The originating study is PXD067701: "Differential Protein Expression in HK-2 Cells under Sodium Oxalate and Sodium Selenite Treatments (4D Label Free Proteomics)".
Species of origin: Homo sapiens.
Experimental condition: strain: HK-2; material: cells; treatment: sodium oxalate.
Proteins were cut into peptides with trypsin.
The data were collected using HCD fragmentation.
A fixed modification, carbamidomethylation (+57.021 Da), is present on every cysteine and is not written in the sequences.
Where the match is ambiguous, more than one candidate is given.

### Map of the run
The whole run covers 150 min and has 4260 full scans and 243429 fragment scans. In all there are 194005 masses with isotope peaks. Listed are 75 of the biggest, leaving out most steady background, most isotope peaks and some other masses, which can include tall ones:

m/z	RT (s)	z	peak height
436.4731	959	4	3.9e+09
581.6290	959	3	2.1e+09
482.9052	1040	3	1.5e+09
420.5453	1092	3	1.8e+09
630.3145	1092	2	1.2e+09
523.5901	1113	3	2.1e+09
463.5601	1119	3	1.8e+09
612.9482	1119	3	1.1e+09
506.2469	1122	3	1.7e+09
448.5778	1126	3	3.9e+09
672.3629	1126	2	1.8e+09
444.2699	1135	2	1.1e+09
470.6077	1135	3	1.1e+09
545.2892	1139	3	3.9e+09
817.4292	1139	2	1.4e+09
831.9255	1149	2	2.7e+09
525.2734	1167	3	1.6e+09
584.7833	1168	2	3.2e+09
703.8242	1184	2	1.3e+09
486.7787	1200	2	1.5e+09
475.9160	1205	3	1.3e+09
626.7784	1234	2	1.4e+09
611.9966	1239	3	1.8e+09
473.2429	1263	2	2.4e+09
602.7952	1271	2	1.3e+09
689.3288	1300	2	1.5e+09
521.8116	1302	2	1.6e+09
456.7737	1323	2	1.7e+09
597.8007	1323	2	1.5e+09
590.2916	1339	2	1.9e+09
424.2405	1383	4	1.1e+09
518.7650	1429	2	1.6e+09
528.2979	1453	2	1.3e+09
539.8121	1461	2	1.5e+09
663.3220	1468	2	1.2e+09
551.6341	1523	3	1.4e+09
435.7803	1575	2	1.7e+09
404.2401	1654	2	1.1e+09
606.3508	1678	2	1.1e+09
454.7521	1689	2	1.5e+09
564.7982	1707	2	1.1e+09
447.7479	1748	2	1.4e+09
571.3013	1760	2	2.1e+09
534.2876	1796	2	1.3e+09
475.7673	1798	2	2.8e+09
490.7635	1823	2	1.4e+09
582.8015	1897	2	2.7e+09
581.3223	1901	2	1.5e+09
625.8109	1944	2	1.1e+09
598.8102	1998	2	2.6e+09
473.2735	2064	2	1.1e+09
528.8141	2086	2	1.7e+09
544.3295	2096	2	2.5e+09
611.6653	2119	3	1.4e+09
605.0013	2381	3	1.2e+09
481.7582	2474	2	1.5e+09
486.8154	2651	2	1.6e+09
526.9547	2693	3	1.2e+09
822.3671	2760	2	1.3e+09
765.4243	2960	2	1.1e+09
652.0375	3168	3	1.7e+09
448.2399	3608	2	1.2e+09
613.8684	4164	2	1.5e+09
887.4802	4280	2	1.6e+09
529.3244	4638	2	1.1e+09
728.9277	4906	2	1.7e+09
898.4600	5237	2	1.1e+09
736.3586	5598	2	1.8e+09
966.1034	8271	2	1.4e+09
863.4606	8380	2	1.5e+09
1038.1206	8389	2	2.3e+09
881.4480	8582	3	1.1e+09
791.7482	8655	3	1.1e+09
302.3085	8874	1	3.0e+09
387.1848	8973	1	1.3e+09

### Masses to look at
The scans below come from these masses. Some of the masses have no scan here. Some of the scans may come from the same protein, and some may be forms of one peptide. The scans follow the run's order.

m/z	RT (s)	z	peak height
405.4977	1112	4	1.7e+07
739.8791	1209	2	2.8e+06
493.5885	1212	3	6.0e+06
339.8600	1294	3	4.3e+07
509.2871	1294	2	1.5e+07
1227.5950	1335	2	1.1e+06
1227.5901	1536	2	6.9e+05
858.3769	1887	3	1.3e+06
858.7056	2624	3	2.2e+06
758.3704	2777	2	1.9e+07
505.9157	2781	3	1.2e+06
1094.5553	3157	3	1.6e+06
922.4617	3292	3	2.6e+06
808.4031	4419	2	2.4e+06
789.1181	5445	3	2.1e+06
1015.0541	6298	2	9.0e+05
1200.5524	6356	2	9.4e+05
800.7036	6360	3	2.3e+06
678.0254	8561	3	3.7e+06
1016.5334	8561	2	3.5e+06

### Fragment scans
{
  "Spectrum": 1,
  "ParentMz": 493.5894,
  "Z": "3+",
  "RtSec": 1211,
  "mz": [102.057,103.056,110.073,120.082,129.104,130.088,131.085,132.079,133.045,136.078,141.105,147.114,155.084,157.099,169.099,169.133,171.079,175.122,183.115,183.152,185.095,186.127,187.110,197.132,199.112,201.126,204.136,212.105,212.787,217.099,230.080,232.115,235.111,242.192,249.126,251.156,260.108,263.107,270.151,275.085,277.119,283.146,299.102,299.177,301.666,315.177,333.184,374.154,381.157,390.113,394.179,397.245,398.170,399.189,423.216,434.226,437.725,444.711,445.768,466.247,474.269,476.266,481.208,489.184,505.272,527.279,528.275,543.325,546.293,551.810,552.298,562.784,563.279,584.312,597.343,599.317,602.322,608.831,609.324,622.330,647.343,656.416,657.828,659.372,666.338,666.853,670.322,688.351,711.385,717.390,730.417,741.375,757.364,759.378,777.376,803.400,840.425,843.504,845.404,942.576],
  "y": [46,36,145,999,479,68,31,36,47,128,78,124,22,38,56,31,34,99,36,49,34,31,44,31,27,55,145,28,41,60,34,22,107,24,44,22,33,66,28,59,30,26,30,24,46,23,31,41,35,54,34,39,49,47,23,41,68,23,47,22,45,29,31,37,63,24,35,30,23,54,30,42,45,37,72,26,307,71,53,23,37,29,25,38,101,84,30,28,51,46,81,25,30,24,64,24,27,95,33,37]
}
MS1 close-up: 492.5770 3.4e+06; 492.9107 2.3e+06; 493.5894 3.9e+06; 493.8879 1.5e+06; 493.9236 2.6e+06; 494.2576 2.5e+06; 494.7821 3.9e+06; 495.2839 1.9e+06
Peptide candidates:
* FDNCVLKPATEGK: 0.99
Protein: ATPase family AAA domain-containing protein 3B (ATAD3B, Q5T9A4)
Peak labels: y1 (147.114) | y2 (204.136) | y3 (333.184) | y4 (434.226) | y5 (505.272) | y6 (602.322) | y6++ (301.666) | y7 (730.417) | y8 (843.504) | y9 (942.576) | y10++ (551.810) | y11++ (608.831) | y12++ (666.338) | b2 (263.107) | y1-H2O (129.104) | y1-NH3 (130.088) | y2-H2O (186.127) | y2-NH3 (187.110) | y6-H2O (584.312) | y12-NH3++ (657.828) | a2 (235.111) | int NCV (374.154) | int DNC (390.113) | int DNCV (489.184) | immonium E (102.057) | immonium F (120.082) | immonium C(cam) (133.045)

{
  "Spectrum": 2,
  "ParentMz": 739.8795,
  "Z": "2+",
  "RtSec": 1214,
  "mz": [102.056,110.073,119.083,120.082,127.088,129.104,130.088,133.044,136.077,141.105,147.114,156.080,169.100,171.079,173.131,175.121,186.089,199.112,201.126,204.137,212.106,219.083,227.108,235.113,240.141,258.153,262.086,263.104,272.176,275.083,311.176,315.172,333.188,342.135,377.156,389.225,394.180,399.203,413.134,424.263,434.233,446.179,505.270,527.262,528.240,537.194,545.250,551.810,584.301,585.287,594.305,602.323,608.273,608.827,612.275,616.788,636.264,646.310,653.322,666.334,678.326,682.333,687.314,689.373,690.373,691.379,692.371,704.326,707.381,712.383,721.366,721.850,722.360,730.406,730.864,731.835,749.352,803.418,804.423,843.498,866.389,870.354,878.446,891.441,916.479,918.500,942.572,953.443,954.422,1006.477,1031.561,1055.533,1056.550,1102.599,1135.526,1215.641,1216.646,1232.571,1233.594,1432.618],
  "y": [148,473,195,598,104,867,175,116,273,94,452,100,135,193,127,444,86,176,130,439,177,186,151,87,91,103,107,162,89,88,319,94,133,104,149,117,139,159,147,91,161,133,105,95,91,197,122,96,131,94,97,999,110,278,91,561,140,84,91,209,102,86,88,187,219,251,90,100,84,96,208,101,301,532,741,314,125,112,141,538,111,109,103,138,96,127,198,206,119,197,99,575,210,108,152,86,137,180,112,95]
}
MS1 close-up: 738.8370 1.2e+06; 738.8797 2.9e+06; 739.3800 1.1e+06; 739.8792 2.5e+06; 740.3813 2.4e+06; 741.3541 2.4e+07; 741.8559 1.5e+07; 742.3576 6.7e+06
Same neutral mass as scan 1, at another charge and at about the same time. The peaks in common include that scan's y5, y6, y7, y8, y9, y10++, y11++ and y12++.
Peptide candidates:
* FDNCVLKPATEGK: 0.99
Protein: ATPase family AAA domain-containing protein 3B (ATAD3B, Q5T9A4)
Peak labels: y1 (147.114) | y2 (204.137) | y4 (434.233) | y5 (505.270) | y6 (602.323) | y7 (730.406) | y8 (843.498) | y9 (942.572) | y10 (1102.599) | y10++ (551.810) | y11 (1216.646) | y11++ (608.827) | y12++ (666.334) | b2 (263.104) | b3 (377.156) | y1-H2O (129.104) | y1-NH3 (130.088) | y3-H2O (315.172) | y6-H2O (584.301) | y6-NH3 (585.287) | a2 (235.113) | parent-H2O++ (730.864) | immonium E (102.056) | immonium F (120.082) | immonium C(cam) (133.044)

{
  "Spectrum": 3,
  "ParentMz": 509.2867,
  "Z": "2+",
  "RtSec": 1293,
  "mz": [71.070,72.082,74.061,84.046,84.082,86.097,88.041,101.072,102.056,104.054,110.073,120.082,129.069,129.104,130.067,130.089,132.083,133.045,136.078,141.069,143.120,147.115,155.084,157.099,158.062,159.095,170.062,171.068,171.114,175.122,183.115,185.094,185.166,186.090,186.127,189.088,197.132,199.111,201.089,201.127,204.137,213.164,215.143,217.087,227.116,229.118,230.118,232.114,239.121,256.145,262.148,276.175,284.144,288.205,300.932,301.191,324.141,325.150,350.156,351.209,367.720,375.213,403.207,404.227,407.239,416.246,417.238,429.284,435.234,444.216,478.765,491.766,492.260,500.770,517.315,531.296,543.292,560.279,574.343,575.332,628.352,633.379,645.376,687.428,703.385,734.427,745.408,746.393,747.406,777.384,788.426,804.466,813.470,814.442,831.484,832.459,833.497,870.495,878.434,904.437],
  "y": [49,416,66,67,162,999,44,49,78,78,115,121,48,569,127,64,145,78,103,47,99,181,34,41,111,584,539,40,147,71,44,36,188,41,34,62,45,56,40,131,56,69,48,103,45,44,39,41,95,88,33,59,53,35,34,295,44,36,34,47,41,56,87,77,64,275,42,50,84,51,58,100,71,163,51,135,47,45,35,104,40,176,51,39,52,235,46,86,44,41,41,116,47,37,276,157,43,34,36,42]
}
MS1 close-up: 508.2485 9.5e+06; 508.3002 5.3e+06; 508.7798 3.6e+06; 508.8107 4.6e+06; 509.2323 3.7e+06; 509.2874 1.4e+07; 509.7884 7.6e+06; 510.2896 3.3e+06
Peptide candidates:
* WPTGFKPGK: 0.99
Protein: Aldo-keto reductase family 1 member B1 (AKR1B1, P15121)
Peak labels: y1 (147.115) | y2 (204.137) | y3 (301.191) | y4 (429.284) | y4++ (215.143) | y6 (633.379) | y7 (734.427) | y7++ (367.720) | y8 (831.484) | y8++ (416.246) | b2 (284.144) | y1-H2O (129.104) | y1-NH3 (130.089) | y2-H2O (186.127) | y8-H2O (813.470) | y8-NH3 (814.442) | y8-H2O++ (407.239) | a2 (256.145) | parent-NH3++ (500.770) | int PTGFK (531.296) | int PTGFKP (628.352) | immonium T (74.061) | immonium K-NH3 (84.082) | immonium F (120.082) | immonium W (159.095)

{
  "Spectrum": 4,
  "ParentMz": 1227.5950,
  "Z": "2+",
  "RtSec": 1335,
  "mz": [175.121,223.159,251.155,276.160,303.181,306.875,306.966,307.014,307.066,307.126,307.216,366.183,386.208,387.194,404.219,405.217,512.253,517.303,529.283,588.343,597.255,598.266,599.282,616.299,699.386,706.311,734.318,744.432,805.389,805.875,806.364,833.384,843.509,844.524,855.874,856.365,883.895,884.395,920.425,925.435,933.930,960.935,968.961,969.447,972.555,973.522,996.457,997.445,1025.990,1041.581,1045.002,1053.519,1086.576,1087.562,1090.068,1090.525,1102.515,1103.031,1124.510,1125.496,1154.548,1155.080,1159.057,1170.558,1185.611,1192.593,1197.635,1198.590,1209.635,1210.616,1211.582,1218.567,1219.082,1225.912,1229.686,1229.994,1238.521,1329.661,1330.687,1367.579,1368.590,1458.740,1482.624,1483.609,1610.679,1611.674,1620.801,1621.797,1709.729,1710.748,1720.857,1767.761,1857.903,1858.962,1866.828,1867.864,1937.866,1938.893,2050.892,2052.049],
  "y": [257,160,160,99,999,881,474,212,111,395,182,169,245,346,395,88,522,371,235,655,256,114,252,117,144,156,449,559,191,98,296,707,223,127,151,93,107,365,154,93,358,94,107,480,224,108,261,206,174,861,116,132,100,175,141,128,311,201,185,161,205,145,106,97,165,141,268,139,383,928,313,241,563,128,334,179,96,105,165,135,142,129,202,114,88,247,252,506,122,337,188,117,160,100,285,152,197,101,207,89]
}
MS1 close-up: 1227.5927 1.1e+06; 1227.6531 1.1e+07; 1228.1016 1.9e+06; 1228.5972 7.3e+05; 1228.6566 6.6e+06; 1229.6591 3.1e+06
Peptide candidates:
* HIDCAHVYQNEN[Deamidated]EVGVAIQEK: 0.75
* HIDCAHVYQN[Deamidated]ENEVGVAIQEK: 0.15
* HIDCAHVYQ[Deamidated]NENEVGVAIQEK: 0.05
Protein: Aldo-keto reductase family 1 member B1 (AKR1B1, P15121)
Peak labels, assuming the first: y2 (276.160) | y3 (404.219) | y4 (517.303) | y5 (588.343) | y7 (744.432) | y8 (843.509) | y9 (972.555) | y10 (1087.562) | y12 (1330.687) | y13 (1458.740) | y14 (1621.797) | y15 (1720.857) | y16 (1857.903) | y18++ (1045.002) | y19++ (1102.515) | y20++ (1159.057) | b2 (251.155) | b3 (366.183) | b5 (597.255) | b6 (734.318) | b7 (833.384) | b8 (996.457) | b9 (1124.510) | b11 (1367.579) | b12 (1482.624) | b13 (1611.674) | b14 (1710.748) | b14++ (855.874) | b15 (1767.761) | b15++ (884.395) | b16 (1866.828) | b16++ (933.930) | b17 (1937.866) | b17++ (969.447) | b18++ (1025.990) | b20++ (1154.548) | y3-H2O (386.208) | y3-NH3 (387.194) | y11-H2O (1198.590) | b17-NH3++ (960.935) | a2 (223.159) | a7 (805.389) | parent-H2O++ (1218.567) | parent-NH3++ (1219.082) | b11 13C (1368.590)

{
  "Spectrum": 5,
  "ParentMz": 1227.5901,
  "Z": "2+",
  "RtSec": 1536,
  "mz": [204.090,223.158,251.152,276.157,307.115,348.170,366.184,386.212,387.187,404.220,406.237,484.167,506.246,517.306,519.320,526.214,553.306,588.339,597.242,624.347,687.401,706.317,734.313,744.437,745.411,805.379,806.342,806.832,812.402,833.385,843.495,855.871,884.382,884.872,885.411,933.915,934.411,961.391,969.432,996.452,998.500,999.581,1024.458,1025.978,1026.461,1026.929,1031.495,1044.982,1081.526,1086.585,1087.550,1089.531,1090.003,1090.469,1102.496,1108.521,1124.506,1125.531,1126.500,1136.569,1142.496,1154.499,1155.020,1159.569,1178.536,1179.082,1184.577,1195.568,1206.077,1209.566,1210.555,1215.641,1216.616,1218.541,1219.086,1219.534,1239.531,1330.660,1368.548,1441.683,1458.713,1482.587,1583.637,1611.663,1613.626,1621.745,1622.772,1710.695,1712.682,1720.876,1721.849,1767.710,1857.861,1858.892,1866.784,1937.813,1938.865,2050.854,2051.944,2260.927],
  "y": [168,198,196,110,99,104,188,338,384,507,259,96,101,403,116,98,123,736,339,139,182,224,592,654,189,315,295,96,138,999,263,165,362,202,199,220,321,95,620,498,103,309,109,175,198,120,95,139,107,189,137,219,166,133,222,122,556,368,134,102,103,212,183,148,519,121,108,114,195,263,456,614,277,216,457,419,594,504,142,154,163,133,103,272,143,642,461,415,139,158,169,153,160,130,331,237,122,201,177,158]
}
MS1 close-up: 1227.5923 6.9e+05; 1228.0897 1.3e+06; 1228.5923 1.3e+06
Peptide candidates:
* HIDCAHVYQN[Deamidated]ENEVGVAIQEK: 0.98
Protein: Aldo-keto reductase family 1 member B1 (AKR1B1, P15121)
Peak labels: y2 (276.157) | y3 (404.220) | y4 (517.306) | y5 (588.339) | y6 (687.401) | y7 (744.437) | y8 (843.495) | y10 (1086.585) | y11 (1215.641) | y12 (1330.660) | y13 (1458.713) | y14 (1621.745) | y15 (1720.876) | y16 (1857.861) | y18++ (1044.982) | y19++ (1102.496) | b2 (251.152) | b3 (366.184) | b4 (526.214) | b5 (597.242) | b6 (734.313) | b7 (833.385) | b8 (996.452) | b9 (1124.506) | b10 (1239.531) | b11 (1368.548) | b12 (1482.587) | b13 (1611.663) | b13++ (806.342) | b14 (1710.695) | b14++ (855.871) | b15 (1767.710) | b15++ (884.382) | b16 (1866.784) | b16++ (933.915) | b17 (1937.813) | b17++ (969.432) | b18++ (1025.978) | b19++ (1090.003) | b20++ (1154.499) | y3-H2O (386.212) | y3-NH3 (387.187) | y13-NH3 (1441.683) | b3-H2O (348.170) | a2 (223.158) | a6 (706.317) | a7 (805.379) | parent-NH3++ (1219.086) | int DCAH (484.167) | b16++ 13C (934.411)

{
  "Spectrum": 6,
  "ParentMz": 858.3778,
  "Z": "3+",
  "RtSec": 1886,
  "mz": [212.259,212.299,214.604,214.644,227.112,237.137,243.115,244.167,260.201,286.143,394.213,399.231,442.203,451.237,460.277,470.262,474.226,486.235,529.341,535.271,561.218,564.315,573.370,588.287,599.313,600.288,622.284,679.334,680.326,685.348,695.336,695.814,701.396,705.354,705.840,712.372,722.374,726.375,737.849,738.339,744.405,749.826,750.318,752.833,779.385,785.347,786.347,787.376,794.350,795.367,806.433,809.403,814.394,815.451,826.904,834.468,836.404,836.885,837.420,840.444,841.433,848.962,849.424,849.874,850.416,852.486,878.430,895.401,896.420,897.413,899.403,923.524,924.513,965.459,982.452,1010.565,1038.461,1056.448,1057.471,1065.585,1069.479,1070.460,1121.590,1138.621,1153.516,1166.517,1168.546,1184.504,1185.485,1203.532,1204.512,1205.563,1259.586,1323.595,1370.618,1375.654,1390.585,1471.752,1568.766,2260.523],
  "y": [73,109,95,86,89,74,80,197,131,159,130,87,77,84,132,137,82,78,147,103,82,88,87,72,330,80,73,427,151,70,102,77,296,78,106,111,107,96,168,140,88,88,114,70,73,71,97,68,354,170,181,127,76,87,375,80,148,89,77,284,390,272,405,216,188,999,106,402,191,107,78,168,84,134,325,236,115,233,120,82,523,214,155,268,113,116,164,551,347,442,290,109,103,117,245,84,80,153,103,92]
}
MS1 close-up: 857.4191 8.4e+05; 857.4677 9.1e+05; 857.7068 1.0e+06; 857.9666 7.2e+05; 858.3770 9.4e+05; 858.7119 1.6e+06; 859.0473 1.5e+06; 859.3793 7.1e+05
Peptide candidates:
* NGAGLHTASSCFWDSSTDGSCTVR: 0.90
Protein: Dynein light chain Tctex-type 1 (DYNLT1, P63172)
Peak labels: y4 (535.271) | y6 (679.334) | y7 (794.350) | y8 (895.401) | y9 (982.452) | y10 (1069.479) | y11 (1184.504) | b3 (243.115) | b8 (722.374) | b9 (809.403) | b10 (896.420) | b11 (1056.448) | b12 (1203.532) | b14++ (752.833) | y13-H2O++ (750.318) | b10-H2O (878.430) | b11-H2O (1038.461)

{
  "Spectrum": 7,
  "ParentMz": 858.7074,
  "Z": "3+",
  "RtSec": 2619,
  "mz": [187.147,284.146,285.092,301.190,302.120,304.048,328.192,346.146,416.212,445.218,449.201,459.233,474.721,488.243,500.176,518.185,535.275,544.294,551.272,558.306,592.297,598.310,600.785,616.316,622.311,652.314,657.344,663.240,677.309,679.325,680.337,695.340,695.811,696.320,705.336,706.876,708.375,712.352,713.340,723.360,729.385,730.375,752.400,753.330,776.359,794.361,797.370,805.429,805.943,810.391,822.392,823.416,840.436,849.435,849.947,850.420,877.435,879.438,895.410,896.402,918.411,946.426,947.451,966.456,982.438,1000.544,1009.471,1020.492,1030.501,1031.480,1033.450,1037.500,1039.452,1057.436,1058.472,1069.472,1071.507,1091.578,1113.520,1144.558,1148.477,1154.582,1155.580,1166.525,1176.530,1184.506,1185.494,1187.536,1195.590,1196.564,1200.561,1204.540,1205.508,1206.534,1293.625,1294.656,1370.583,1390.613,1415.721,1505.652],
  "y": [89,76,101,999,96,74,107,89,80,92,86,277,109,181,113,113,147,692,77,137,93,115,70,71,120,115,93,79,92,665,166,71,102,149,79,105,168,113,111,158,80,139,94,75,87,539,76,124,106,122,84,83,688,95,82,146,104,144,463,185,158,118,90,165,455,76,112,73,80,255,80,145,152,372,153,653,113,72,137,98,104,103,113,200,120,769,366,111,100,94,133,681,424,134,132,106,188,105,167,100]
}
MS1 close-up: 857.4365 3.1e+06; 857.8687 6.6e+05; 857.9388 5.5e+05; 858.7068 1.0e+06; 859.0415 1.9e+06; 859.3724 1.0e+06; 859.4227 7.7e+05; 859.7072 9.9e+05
Compared with scan 6, this peptide measures about 0.99 Da heavier. The peaks in common include scan 6's y4, y6, y7, y8, y9, y10 and y11. Moved by the same mass, divided by the ion's charge: scan 6's b8 to 723.360, b9 to 810.391, b11 to 1057.436, b12 to 1204.540, b14++ to 753.330.
Peptide candidates:
* N[Deamidated]GAGLHTASSCFWDSSTDGSCTVR: 0.85
* something unlisted: 0.15
Protein: Dynein light chain Tctex-type 1 (DYNLT1, P63172)
Peak labels: y4 (535.275) | y5 (622.311) | y6 (679.325) | y7 (794.361) | y8 (895.410) | y9 (982.438) | y10 (1069.472) | y11 (1184.506) | y12 (1370.583) | b6 (551.272) | b7 (652.314) | b8 (723.360) | b9 (810.391) | b10++ (449.201) | b11 (1057.436) | b12 (1204.540) | b13 (1390.613) | b13++ (695.811) | b14 (1505.652) | b14++ (753.330) | y7-H2O (776.359) | b8-H2O (705.336) | b11-H2O (1039.452) | a12 (1176.530)

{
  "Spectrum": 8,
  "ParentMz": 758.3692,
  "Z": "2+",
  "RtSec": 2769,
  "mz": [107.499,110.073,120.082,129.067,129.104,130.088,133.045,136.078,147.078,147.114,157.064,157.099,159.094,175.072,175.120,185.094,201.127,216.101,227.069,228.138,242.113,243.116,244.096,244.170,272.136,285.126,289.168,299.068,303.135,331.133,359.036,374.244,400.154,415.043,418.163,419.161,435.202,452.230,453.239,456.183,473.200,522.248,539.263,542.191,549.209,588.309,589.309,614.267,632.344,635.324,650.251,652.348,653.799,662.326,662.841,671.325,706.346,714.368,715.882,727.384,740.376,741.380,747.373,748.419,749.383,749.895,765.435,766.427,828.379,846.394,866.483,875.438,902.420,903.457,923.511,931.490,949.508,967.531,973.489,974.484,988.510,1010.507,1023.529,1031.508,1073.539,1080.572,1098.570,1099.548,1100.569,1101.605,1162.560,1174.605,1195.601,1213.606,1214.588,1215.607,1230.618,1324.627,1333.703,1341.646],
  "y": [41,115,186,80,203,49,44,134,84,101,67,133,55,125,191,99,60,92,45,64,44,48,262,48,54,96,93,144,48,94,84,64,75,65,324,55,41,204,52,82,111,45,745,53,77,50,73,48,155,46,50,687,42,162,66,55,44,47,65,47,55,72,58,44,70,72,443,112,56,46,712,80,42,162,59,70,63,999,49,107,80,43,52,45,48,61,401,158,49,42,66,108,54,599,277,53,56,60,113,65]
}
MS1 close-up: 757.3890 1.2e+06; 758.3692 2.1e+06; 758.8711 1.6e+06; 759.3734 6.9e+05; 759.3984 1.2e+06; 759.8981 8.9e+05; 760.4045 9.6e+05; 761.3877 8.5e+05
Peptide candidates:
* SSQDMTTLLSYNR: 0.99
Protein: Aldo-keto reductase family 1 member B1 (AKR1B1, P15121)
Peak labels: y1 (175.120) | y2 (289.168) | y3 (452.230) | y4 (539.263) | y5 (652.348) | y6 (765.435) | y7 (866.483) | y8 (967.531) | y9 (1098.570) | y10 (1213.606) | y11 (1341.646) | y11++ (671.325) | b2 (175.072) | b3 (303.135) | b4 (418.163) | b5 (549.209) | b6 (650.251) | y2-NH3 (272.136) | y3-NH3 (435.202) | y5-NH3 (635.324) | y6-NH3 (748.419) | y8-H2O (949.508) | y9-H2O (1080.572) | y10-H2O (1195.601) | y11-NH3 (1324.627) | y11-H2O++ (662.326) | y12-NH3++ (706.346) | b2-H2O (157.064) | b3-H2O (285.126) | b4-H2O (400.154) | a2 (147.078) | int LS (201.127) | int SQ (216.101) | int QD (244.096) | immonium Y (136.078)

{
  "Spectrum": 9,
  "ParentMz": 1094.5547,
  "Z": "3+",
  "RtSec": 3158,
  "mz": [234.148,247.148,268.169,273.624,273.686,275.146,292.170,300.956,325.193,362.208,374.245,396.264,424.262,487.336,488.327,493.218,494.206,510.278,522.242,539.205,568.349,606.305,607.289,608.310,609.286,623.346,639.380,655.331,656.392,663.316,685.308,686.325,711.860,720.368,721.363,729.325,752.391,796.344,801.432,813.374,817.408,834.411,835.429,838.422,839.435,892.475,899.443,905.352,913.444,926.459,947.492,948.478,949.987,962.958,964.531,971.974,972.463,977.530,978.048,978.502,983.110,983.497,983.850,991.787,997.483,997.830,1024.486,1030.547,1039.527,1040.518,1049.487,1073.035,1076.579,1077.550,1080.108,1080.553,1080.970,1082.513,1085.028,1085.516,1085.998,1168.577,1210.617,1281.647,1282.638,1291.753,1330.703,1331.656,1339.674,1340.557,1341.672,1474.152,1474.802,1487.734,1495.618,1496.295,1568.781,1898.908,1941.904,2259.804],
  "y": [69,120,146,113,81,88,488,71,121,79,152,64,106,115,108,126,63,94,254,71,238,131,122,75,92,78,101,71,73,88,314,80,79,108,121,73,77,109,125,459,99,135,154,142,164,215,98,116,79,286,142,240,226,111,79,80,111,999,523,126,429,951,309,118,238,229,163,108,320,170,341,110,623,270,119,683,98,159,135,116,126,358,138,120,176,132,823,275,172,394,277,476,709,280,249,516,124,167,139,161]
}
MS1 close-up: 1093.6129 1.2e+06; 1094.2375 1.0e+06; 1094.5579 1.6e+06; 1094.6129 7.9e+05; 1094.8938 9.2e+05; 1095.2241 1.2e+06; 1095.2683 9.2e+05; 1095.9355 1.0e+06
Peptide candidates:
* YKPAVNQIECHPYLTQEK[Carbamyl]LIQYCQSK: 0.40
* something unlisted: 0.60
Protein: Aldo-keto reductase family 1 member B1 (AKR1B1, P15121), if the peptide is right
Peak labels: y2 (234.148) | y3 (362.208) | y4 (522.242) | y5 (685.308) | y6 (813.374) | y7 (926.459) | y8 (1039.527) | y9 (1210.617) | y10 (1339.674) | y12 (1568.781) | b2 (292.170) | b7 (801.432) | b16++ (971.974) | y6-NH3 (796.344) | b2-NH3 (275.146) | b15-NH3++ (899.443) | b16-H2O++ (962.958)

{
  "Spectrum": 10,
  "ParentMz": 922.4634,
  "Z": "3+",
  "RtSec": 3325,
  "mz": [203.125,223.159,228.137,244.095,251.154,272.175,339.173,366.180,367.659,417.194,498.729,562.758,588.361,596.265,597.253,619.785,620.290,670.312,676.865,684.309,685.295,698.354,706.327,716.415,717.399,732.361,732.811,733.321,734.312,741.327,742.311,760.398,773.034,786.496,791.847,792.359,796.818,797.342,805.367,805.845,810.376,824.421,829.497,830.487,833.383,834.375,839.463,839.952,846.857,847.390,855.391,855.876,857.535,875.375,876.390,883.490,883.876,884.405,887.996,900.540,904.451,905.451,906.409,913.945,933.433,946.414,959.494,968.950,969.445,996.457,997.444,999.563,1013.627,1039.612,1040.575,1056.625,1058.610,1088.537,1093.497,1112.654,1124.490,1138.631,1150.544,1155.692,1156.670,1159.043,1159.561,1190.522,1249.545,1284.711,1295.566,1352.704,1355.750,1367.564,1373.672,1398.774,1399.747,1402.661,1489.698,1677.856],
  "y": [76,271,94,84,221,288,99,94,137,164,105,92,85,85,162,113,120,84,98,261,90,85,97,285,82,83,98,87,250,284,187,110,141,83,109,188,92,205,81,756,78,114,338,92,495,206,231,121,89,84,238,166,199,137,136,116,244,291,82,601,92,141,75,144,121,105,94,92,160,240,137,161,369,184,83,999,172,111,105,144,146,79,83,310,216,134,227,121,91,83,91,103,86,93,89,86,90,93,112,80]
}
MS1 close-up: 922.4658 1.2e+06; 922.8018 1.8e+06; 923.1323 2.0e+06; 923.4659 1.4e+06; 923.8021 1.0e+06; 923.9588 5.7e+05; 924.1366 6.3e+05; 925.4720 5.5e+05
Against scan 5, the neutral mass is about 311.20 Da heavier. The peaks in common include scan 5's b2, b3, b5, b6, b7, b8 and b9.
Peptide candidates:
* HIDCAHVYQNENEVGVAIQEK[Carbamyl]LR: 0.90
Protein: Aldo-keto reductase family 1 member B1 (AKR1B1, P15121)
Peak labels: y4 (588.361) | y5 (716.415) | y6 (829.497) | y7 (900.540) | y9 (1056.625) | y10 (1155.692) | y11 (1284.711) | y12 (1398.774) | b2 (251.154) | b3 (366.180) | b5 (597.253) | b6 (734.312) | b6++ (367.659) | b7 (833.383) | b7++ (417.194) | b8 (996.457) | b8++ (498.729) | b9 (1124.490) | b9++ (562.758) | b10++ (619.785) | b11 (1367.564) | b11++ (684.309) | b12++ (741.327) | b13++ (805.845) | b14++ (855.391) | b15++ (883.876) | b16++ (933.433) | b17++ (968.950) | y7-NH3 (883.490) | y9-NH3 (1039.612) | b12-NH3++ (732.811) | b13-NH3++ (797.342) | b14-NH3++ (846.857) | b15-NH3++ (875.375) | a2 (223.159) | int GVA (228.137) | int NE (244.095) | b10++ 13C (620.290) | b17++ 13C (969.445)

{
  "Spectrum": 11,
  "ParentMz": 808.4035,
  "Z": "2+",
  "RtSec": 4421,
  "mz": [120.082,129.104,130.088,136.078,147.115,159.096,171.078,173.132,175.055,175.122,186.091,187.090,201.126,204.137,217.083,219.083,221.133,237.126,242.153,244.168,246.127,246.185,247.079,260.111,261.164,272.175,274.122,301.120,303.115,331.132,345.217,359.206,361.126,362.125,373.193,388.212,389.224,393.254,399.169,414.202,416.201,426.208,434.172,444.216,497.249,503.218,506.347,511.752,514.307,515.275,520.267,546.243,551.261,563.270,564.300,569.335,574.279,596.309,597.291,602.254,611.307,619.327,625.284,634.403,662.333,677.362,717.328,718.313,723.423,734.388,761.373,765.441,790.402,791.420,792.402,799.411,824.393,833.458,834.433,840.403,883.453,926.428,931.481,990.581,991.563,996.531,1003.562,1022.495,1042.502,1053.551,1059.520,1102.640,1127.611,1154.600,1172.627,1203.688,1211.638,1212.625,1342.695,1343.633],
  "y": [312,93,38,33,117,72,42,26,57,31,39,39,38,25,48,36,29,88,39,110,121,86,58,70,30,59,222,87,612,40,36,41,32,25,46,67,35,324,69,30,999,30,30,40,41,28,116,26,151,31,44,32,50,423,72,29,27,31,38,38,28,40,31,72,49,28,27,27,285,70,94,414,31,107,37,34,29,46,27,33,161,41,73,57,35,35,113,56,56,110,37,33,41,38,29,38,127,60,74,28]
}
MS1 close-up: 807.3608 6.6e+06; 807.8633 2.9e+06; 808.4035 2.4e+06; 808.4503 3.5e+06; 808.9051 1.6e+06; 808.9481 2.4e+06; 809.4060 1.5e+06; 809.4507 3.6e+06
Peptide candidates:
* SWMGTGLCPGPLSPR: 0.90
Protein: ATPase family AAA domain-containing protein 3B (ATAD3B, Q5T9A4)
Peak labels: y1 (175.122) | y2 (272.175) | y3 (359.206) | y5 (569.335) | y7 (723.423) | y8 (883.453) | y9 (996.531) | y10 (1053.551) | y11 (1154.600) | y12 (1211.638) | y13 (1342.695) | b2 (274.122) | b6-H2O (602.254) | a2 (246.127) | immonium W (159.096)

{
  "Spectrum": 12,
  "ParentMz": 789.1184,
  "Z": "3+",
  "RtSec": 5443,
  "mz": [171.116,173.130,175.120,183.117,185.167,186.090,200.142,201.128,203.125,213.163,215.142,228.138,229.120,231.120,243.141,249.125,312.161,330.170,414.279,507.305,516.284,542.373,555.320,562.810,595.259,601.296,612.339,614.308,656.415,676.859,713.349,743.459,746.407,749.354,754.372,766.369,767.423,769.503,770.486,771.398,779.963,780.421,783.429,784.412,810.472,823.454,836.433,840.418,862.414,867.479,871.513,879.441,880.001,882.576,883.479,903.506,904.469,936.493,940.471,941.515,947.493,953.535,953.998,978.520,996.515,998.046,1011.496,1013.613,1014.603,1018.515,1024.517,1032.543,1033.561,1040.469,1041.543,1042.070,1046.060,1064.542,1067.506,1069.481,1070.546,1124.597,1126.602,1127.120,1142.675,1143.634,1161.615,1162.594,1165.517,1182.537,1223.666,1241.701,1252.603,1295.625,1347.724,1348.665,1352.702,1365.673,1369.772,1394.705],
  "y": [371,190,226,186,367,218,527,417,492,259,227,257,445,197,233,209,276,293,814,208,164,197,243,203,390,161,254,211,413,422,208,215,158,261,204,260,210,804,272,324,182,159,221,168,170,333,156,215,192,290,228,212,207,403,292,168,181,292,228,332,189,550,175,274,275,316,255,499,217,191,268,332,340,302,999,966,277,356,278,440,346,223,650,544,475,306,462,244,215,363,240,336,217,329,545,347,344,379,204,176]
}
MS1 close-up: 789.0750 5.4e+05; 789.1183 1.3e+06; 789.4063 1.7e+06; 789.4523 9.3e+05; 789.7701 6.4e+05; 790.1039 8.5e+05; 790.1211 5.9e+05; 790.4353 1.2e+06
Peptide candidates:
* IGISNFNHLQVEMILNKPGLK: 0.99
Protein: Aldo-keto reductase family 1 member B1 (AKR1B1, P15121)
Peak labels: y4 (414.279) | y5 (542.373) | y6 (656.415) | y7 (769.503) | y8 (882.576) | y9 (1013.613) | y9++ (507.305) | y10 (1142.675) | y12 (1369.772) | y14++ (810.472) | y15++ (867.479) | y17++ (998.046) | y18++ (1041.543) | y20++ (1126.602) | b2 (171.116) | b9 (996.515) | b10 (1124.597) | b11 (1223.666) | b11++ (612.339) | b12 (1352.702) | b12++ (676.859) | y18-H2O++ (1032.543) | b9-H2O (978.520) | parent-NH3+++ (783.429)

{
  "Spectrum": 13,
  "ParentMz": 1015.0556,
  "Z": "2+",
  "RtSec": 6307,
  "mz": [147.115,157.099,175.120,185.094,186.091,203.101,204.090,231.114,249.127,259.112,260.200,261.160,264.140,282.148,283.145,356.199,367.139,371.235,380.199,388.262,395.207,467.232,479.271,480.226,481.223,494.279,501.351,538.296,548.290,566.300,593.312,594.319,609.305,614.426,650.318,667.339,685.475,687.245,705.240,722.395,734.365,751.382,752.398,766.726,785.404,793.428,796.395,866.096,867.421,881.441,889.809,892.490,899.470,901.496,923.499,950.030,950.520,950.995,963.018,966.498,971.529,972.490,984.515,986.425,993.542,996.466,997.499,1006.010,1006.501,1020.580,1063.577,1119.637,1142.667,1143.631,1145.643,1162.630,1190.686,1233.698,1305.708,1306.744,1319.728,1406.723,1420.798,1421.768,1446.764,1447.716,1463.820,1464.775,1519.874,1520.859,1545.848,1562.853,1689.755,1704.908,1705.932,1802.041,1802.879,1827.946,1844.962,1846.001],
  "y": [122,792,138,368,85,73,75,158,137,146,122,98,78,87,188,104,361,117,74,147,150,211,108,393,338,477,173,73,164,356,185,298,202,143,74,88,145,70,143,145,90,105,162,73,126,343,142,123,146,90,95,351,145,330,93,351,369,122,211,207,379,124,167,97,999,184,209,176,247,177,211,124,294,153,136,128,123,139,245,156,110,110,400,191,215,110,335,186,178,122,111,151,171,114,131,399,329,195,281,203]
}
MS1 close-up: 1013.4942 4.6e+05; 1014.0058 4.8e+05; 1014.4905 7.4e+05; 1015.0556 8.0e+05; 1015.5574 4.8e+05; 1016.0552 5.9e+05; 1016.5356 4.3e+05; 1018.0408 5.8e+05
Peptide candidates:
* SPPGQVTEAVK[Carbamyl]VAIDVGYR: 0.90
Protein: Aldo-keto reductase family 1 member B1 (AKR1B1, P15121)
Peak labels: y1 (175.120) | y3 (395.207) | y4 (494.279) | y5 (609.305) | y6 (722.395) | y7 (793.428) | y8 (892.490) | y9 (1063.577) | y11 (1233.698) | y13 (1463.820) | y14 (1562.853) | y17 (1844.962) | y18++ (971.529) | b2 (185.094) | b3 (282.148) | b5 (467.232) | b6 (566.300) | b7 (667.339) | b8 (796.395) | b9 (867.421) | b10 (966.498) | b14 (1420.798) | y10-NH3 (1145.643) | y13-NH3 (1446.764) | y14-NH3 (1545.848) | y17-NH3 (1827.946) | y18-NH3++ (963.018) | b3-H2O (264.140) | b6-H2O (548.290) | b7-NH3 (650.318) | a2 (157.099) | int PGQ (283.145) | int PPGQ (380.199)

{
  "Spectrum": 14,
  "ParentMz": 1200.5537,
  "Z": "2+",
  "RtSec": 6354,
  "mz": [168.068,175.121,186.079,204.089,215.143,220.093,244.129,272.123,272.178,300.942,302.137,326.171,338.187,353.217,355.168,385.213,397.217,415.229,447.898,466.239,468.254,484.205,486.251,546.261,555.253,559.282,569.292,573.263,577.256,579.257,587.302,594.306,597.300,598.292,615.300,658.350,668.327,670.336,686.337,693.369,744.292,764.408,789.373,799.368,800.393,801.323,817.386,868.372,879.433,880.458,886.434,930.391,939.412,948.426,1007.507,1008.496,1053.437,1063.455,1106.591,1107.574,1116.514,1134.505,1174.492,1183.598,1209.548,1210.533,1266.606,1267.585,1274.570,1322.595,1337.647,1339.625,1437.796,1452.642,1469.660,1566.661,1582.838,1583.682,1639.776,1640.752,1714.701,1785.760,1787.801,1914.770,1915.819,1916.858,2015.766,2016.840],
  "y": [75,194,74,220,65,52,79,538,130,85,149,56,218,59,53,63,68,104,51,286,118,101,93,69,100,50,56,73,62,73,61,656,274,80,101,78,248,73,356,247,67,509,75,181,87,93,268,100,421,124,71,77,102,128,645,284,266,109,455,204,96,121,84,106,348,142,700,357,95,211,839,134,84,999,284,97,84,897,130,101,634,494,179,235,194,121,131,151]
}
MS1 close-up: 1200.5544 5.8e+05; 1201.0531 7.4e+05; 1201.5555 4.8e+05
Peptide candidates:
* DGVLTEAMMDACVQDAVQQYR: 0.99
Protein: ATPase family AAA domain-containing protein 3B (ATAD3B, Q5T9A4)
Peak labels: y1 (175.121) | y2 (338.187) | y3 (466.239) | y4 (594.306) | y5 (693.369) | y6 (764.408) | y7 (879.433) | y8 (1007.507) | y10 (1266.606) | y11 (1337.647) | y12 (1452.642) | y13 (1583.682) | y14 (1714.701) | y15 (1785.760) | b3 (272.123) | b4 (385.213) | b5 (486.251) | b6 (615.300) | b7 (686.337) | b8 (817.386) | b9 (948.426) | b10 (1063.455) | y13-NH3 (1566.661) | y20-NH3++ (1134.505) | b5-H2O (468.254) | b7-H2O (668.327) | b8-H2O (799.368) | b9-H2O (930.391) | a3 (244.129) | a6 (587.302) | int TEA (302.137)

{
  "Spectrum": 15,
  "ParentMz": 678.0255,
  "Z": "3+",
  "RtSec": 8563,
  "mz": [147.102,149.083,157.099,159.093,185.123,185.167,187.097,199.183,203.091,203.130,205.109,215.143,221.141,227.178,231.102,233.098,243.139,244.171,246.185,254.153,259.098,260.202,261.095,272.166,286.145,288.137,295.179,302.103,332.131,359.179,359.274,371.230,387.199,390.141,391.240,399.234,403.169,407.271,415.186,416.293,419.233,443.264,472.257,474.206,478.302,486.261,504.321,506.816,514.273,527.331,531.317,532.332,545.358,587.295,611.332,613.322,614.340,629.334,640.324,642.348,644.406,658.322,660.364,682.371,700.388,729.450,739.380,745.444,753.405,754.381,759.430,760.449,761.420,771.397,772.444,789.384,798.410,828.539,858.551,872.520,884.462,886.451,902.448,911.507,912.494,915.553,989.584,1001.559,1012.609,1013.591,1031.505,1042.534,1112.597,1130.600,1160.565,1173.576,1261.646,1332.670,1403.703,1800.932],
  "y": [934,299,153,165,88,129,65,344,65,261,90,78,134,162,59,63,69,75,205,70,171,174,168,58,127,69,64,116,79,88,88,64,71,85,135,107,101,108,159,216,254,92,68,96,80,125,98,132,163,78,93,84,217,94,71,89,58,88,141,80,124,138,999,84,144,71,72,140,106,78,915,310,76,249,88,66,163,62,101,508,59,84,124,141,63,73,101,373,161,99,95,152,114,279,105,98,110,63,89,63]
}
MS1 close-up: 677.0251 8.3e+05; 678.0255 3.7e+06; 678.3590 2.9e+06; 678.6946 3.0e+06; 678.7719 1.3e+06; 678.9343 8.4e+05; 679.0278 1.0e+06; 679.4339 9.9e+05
Peptide candidates:
* ILDTWAAMEELVDEGLVK: 0.99
Protein: Aldo-keto reductase family 1 member B1 (AKR1B1, P15121)
Peak labels: y2 (246.185) | y3 (359.274) | y4 (416.293) | y6 (660.364) | y7 (759.430) | y8 (872.520) | y9 (1001.559) | y10 (1130.600) | y11 (1261.646) | y12 (1332.670) | y13 (1403.703) | y17+++ (640.324) | b2 (227.178) | b5 (629.334) | b7 (771.397) | b8 (902.448) | b9 (1031.505) | y5-H2O (527.331) | y6-H2O (642.348) | y10-H2O (1112.597) | y12-NH3++ (658.322) | b5-H2O (611.332) | b6-H2O (682.371) | b7-H2O (753.405) | a2 (199.183) | int DEG (302.103) | int AME (332.131) | int AAME (403.169) | int DEGL (415.186) | immonium W (159.093)

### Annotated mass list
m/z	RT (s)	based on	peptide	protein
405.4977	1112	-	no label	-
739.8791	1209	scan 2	FDNCVLKPATEGK	ATAD3B
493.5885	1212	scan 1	FDNCVLKPATEGK	ATAD3B
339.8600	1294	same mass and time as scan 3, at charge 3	WPTGFKPGK	AKR1B1
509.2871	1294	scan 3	WPTGFKPGK	AKR1B1
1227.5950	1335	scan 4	HIDCAHVYQNEN[Deamidated]EVGVAIQEK (site uncertain)	AKR1B1
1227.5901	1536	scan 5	HIDCAHVYQN[Deamidated]ENEVGVAIQEK	AKR1B1
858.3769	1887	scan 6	NGAGLHTASSCFWDSSTDGSCTVR	DYNLT1
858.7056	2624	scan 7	N[Deamidated]GAGLHTASSCFWDSSTDGSCTVR	DYNLT1
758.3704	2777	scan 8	SSQDMTTLLSYNR	AKR1B1
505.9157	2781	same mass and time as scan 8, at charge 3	SSQDMTTLLSYNR	AKR1B1
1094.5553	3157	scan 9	YKPAVNQIECHPYLTQEK[Carbamyl]LIQYCQSK (only a guess)	AKR1B1, if the peptide is right
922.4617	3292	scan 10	HIDCAHVYQNENEVGVAIQEK[Carbamyl]LR	AKR1B1
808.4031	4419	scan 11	SWMGTGLCPGPLSPR	ATAD3B
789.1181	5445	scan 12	IGISNFNHLQVEMILNKPGLK	AKR1B1
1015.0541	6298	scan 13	SPPGQVTEAVK[Carbamyl]VAIDVGYR	AKR1B1
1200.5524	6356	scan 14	DGVLTEAMMDACVQDAVQQYR	ATAD3B
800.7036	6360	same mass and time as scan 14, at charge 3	DGVLTEAMMDACVQDAVQQYR	ATAD3B
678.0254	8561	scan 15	ILDTWAAMEELVDEGLVK	AKR1B1
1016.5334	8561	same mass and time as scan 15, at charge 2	ILDTWAAMEELVDEGLVK	AKR1B1

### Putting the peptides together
- Scans 1, 2, 11 and 14: 3 peptides of ATPase family AAA domain-containing protein 3B (ATAD3B, Q5T9A4). These scans cover residues 489-501, 546-566 and 617-631 of its 648 residues.
- Scans 3, 4, 5, 8, 10, 12, 13 and 15: 7 peptides of Aldo-keto reductase family 1 member B1 (AKR1B1, P15121). These scans cover residues 23-64, 112-120, 138-155, 157-177 and 282-294 of its 316 residues. Scan 9 may belong here too.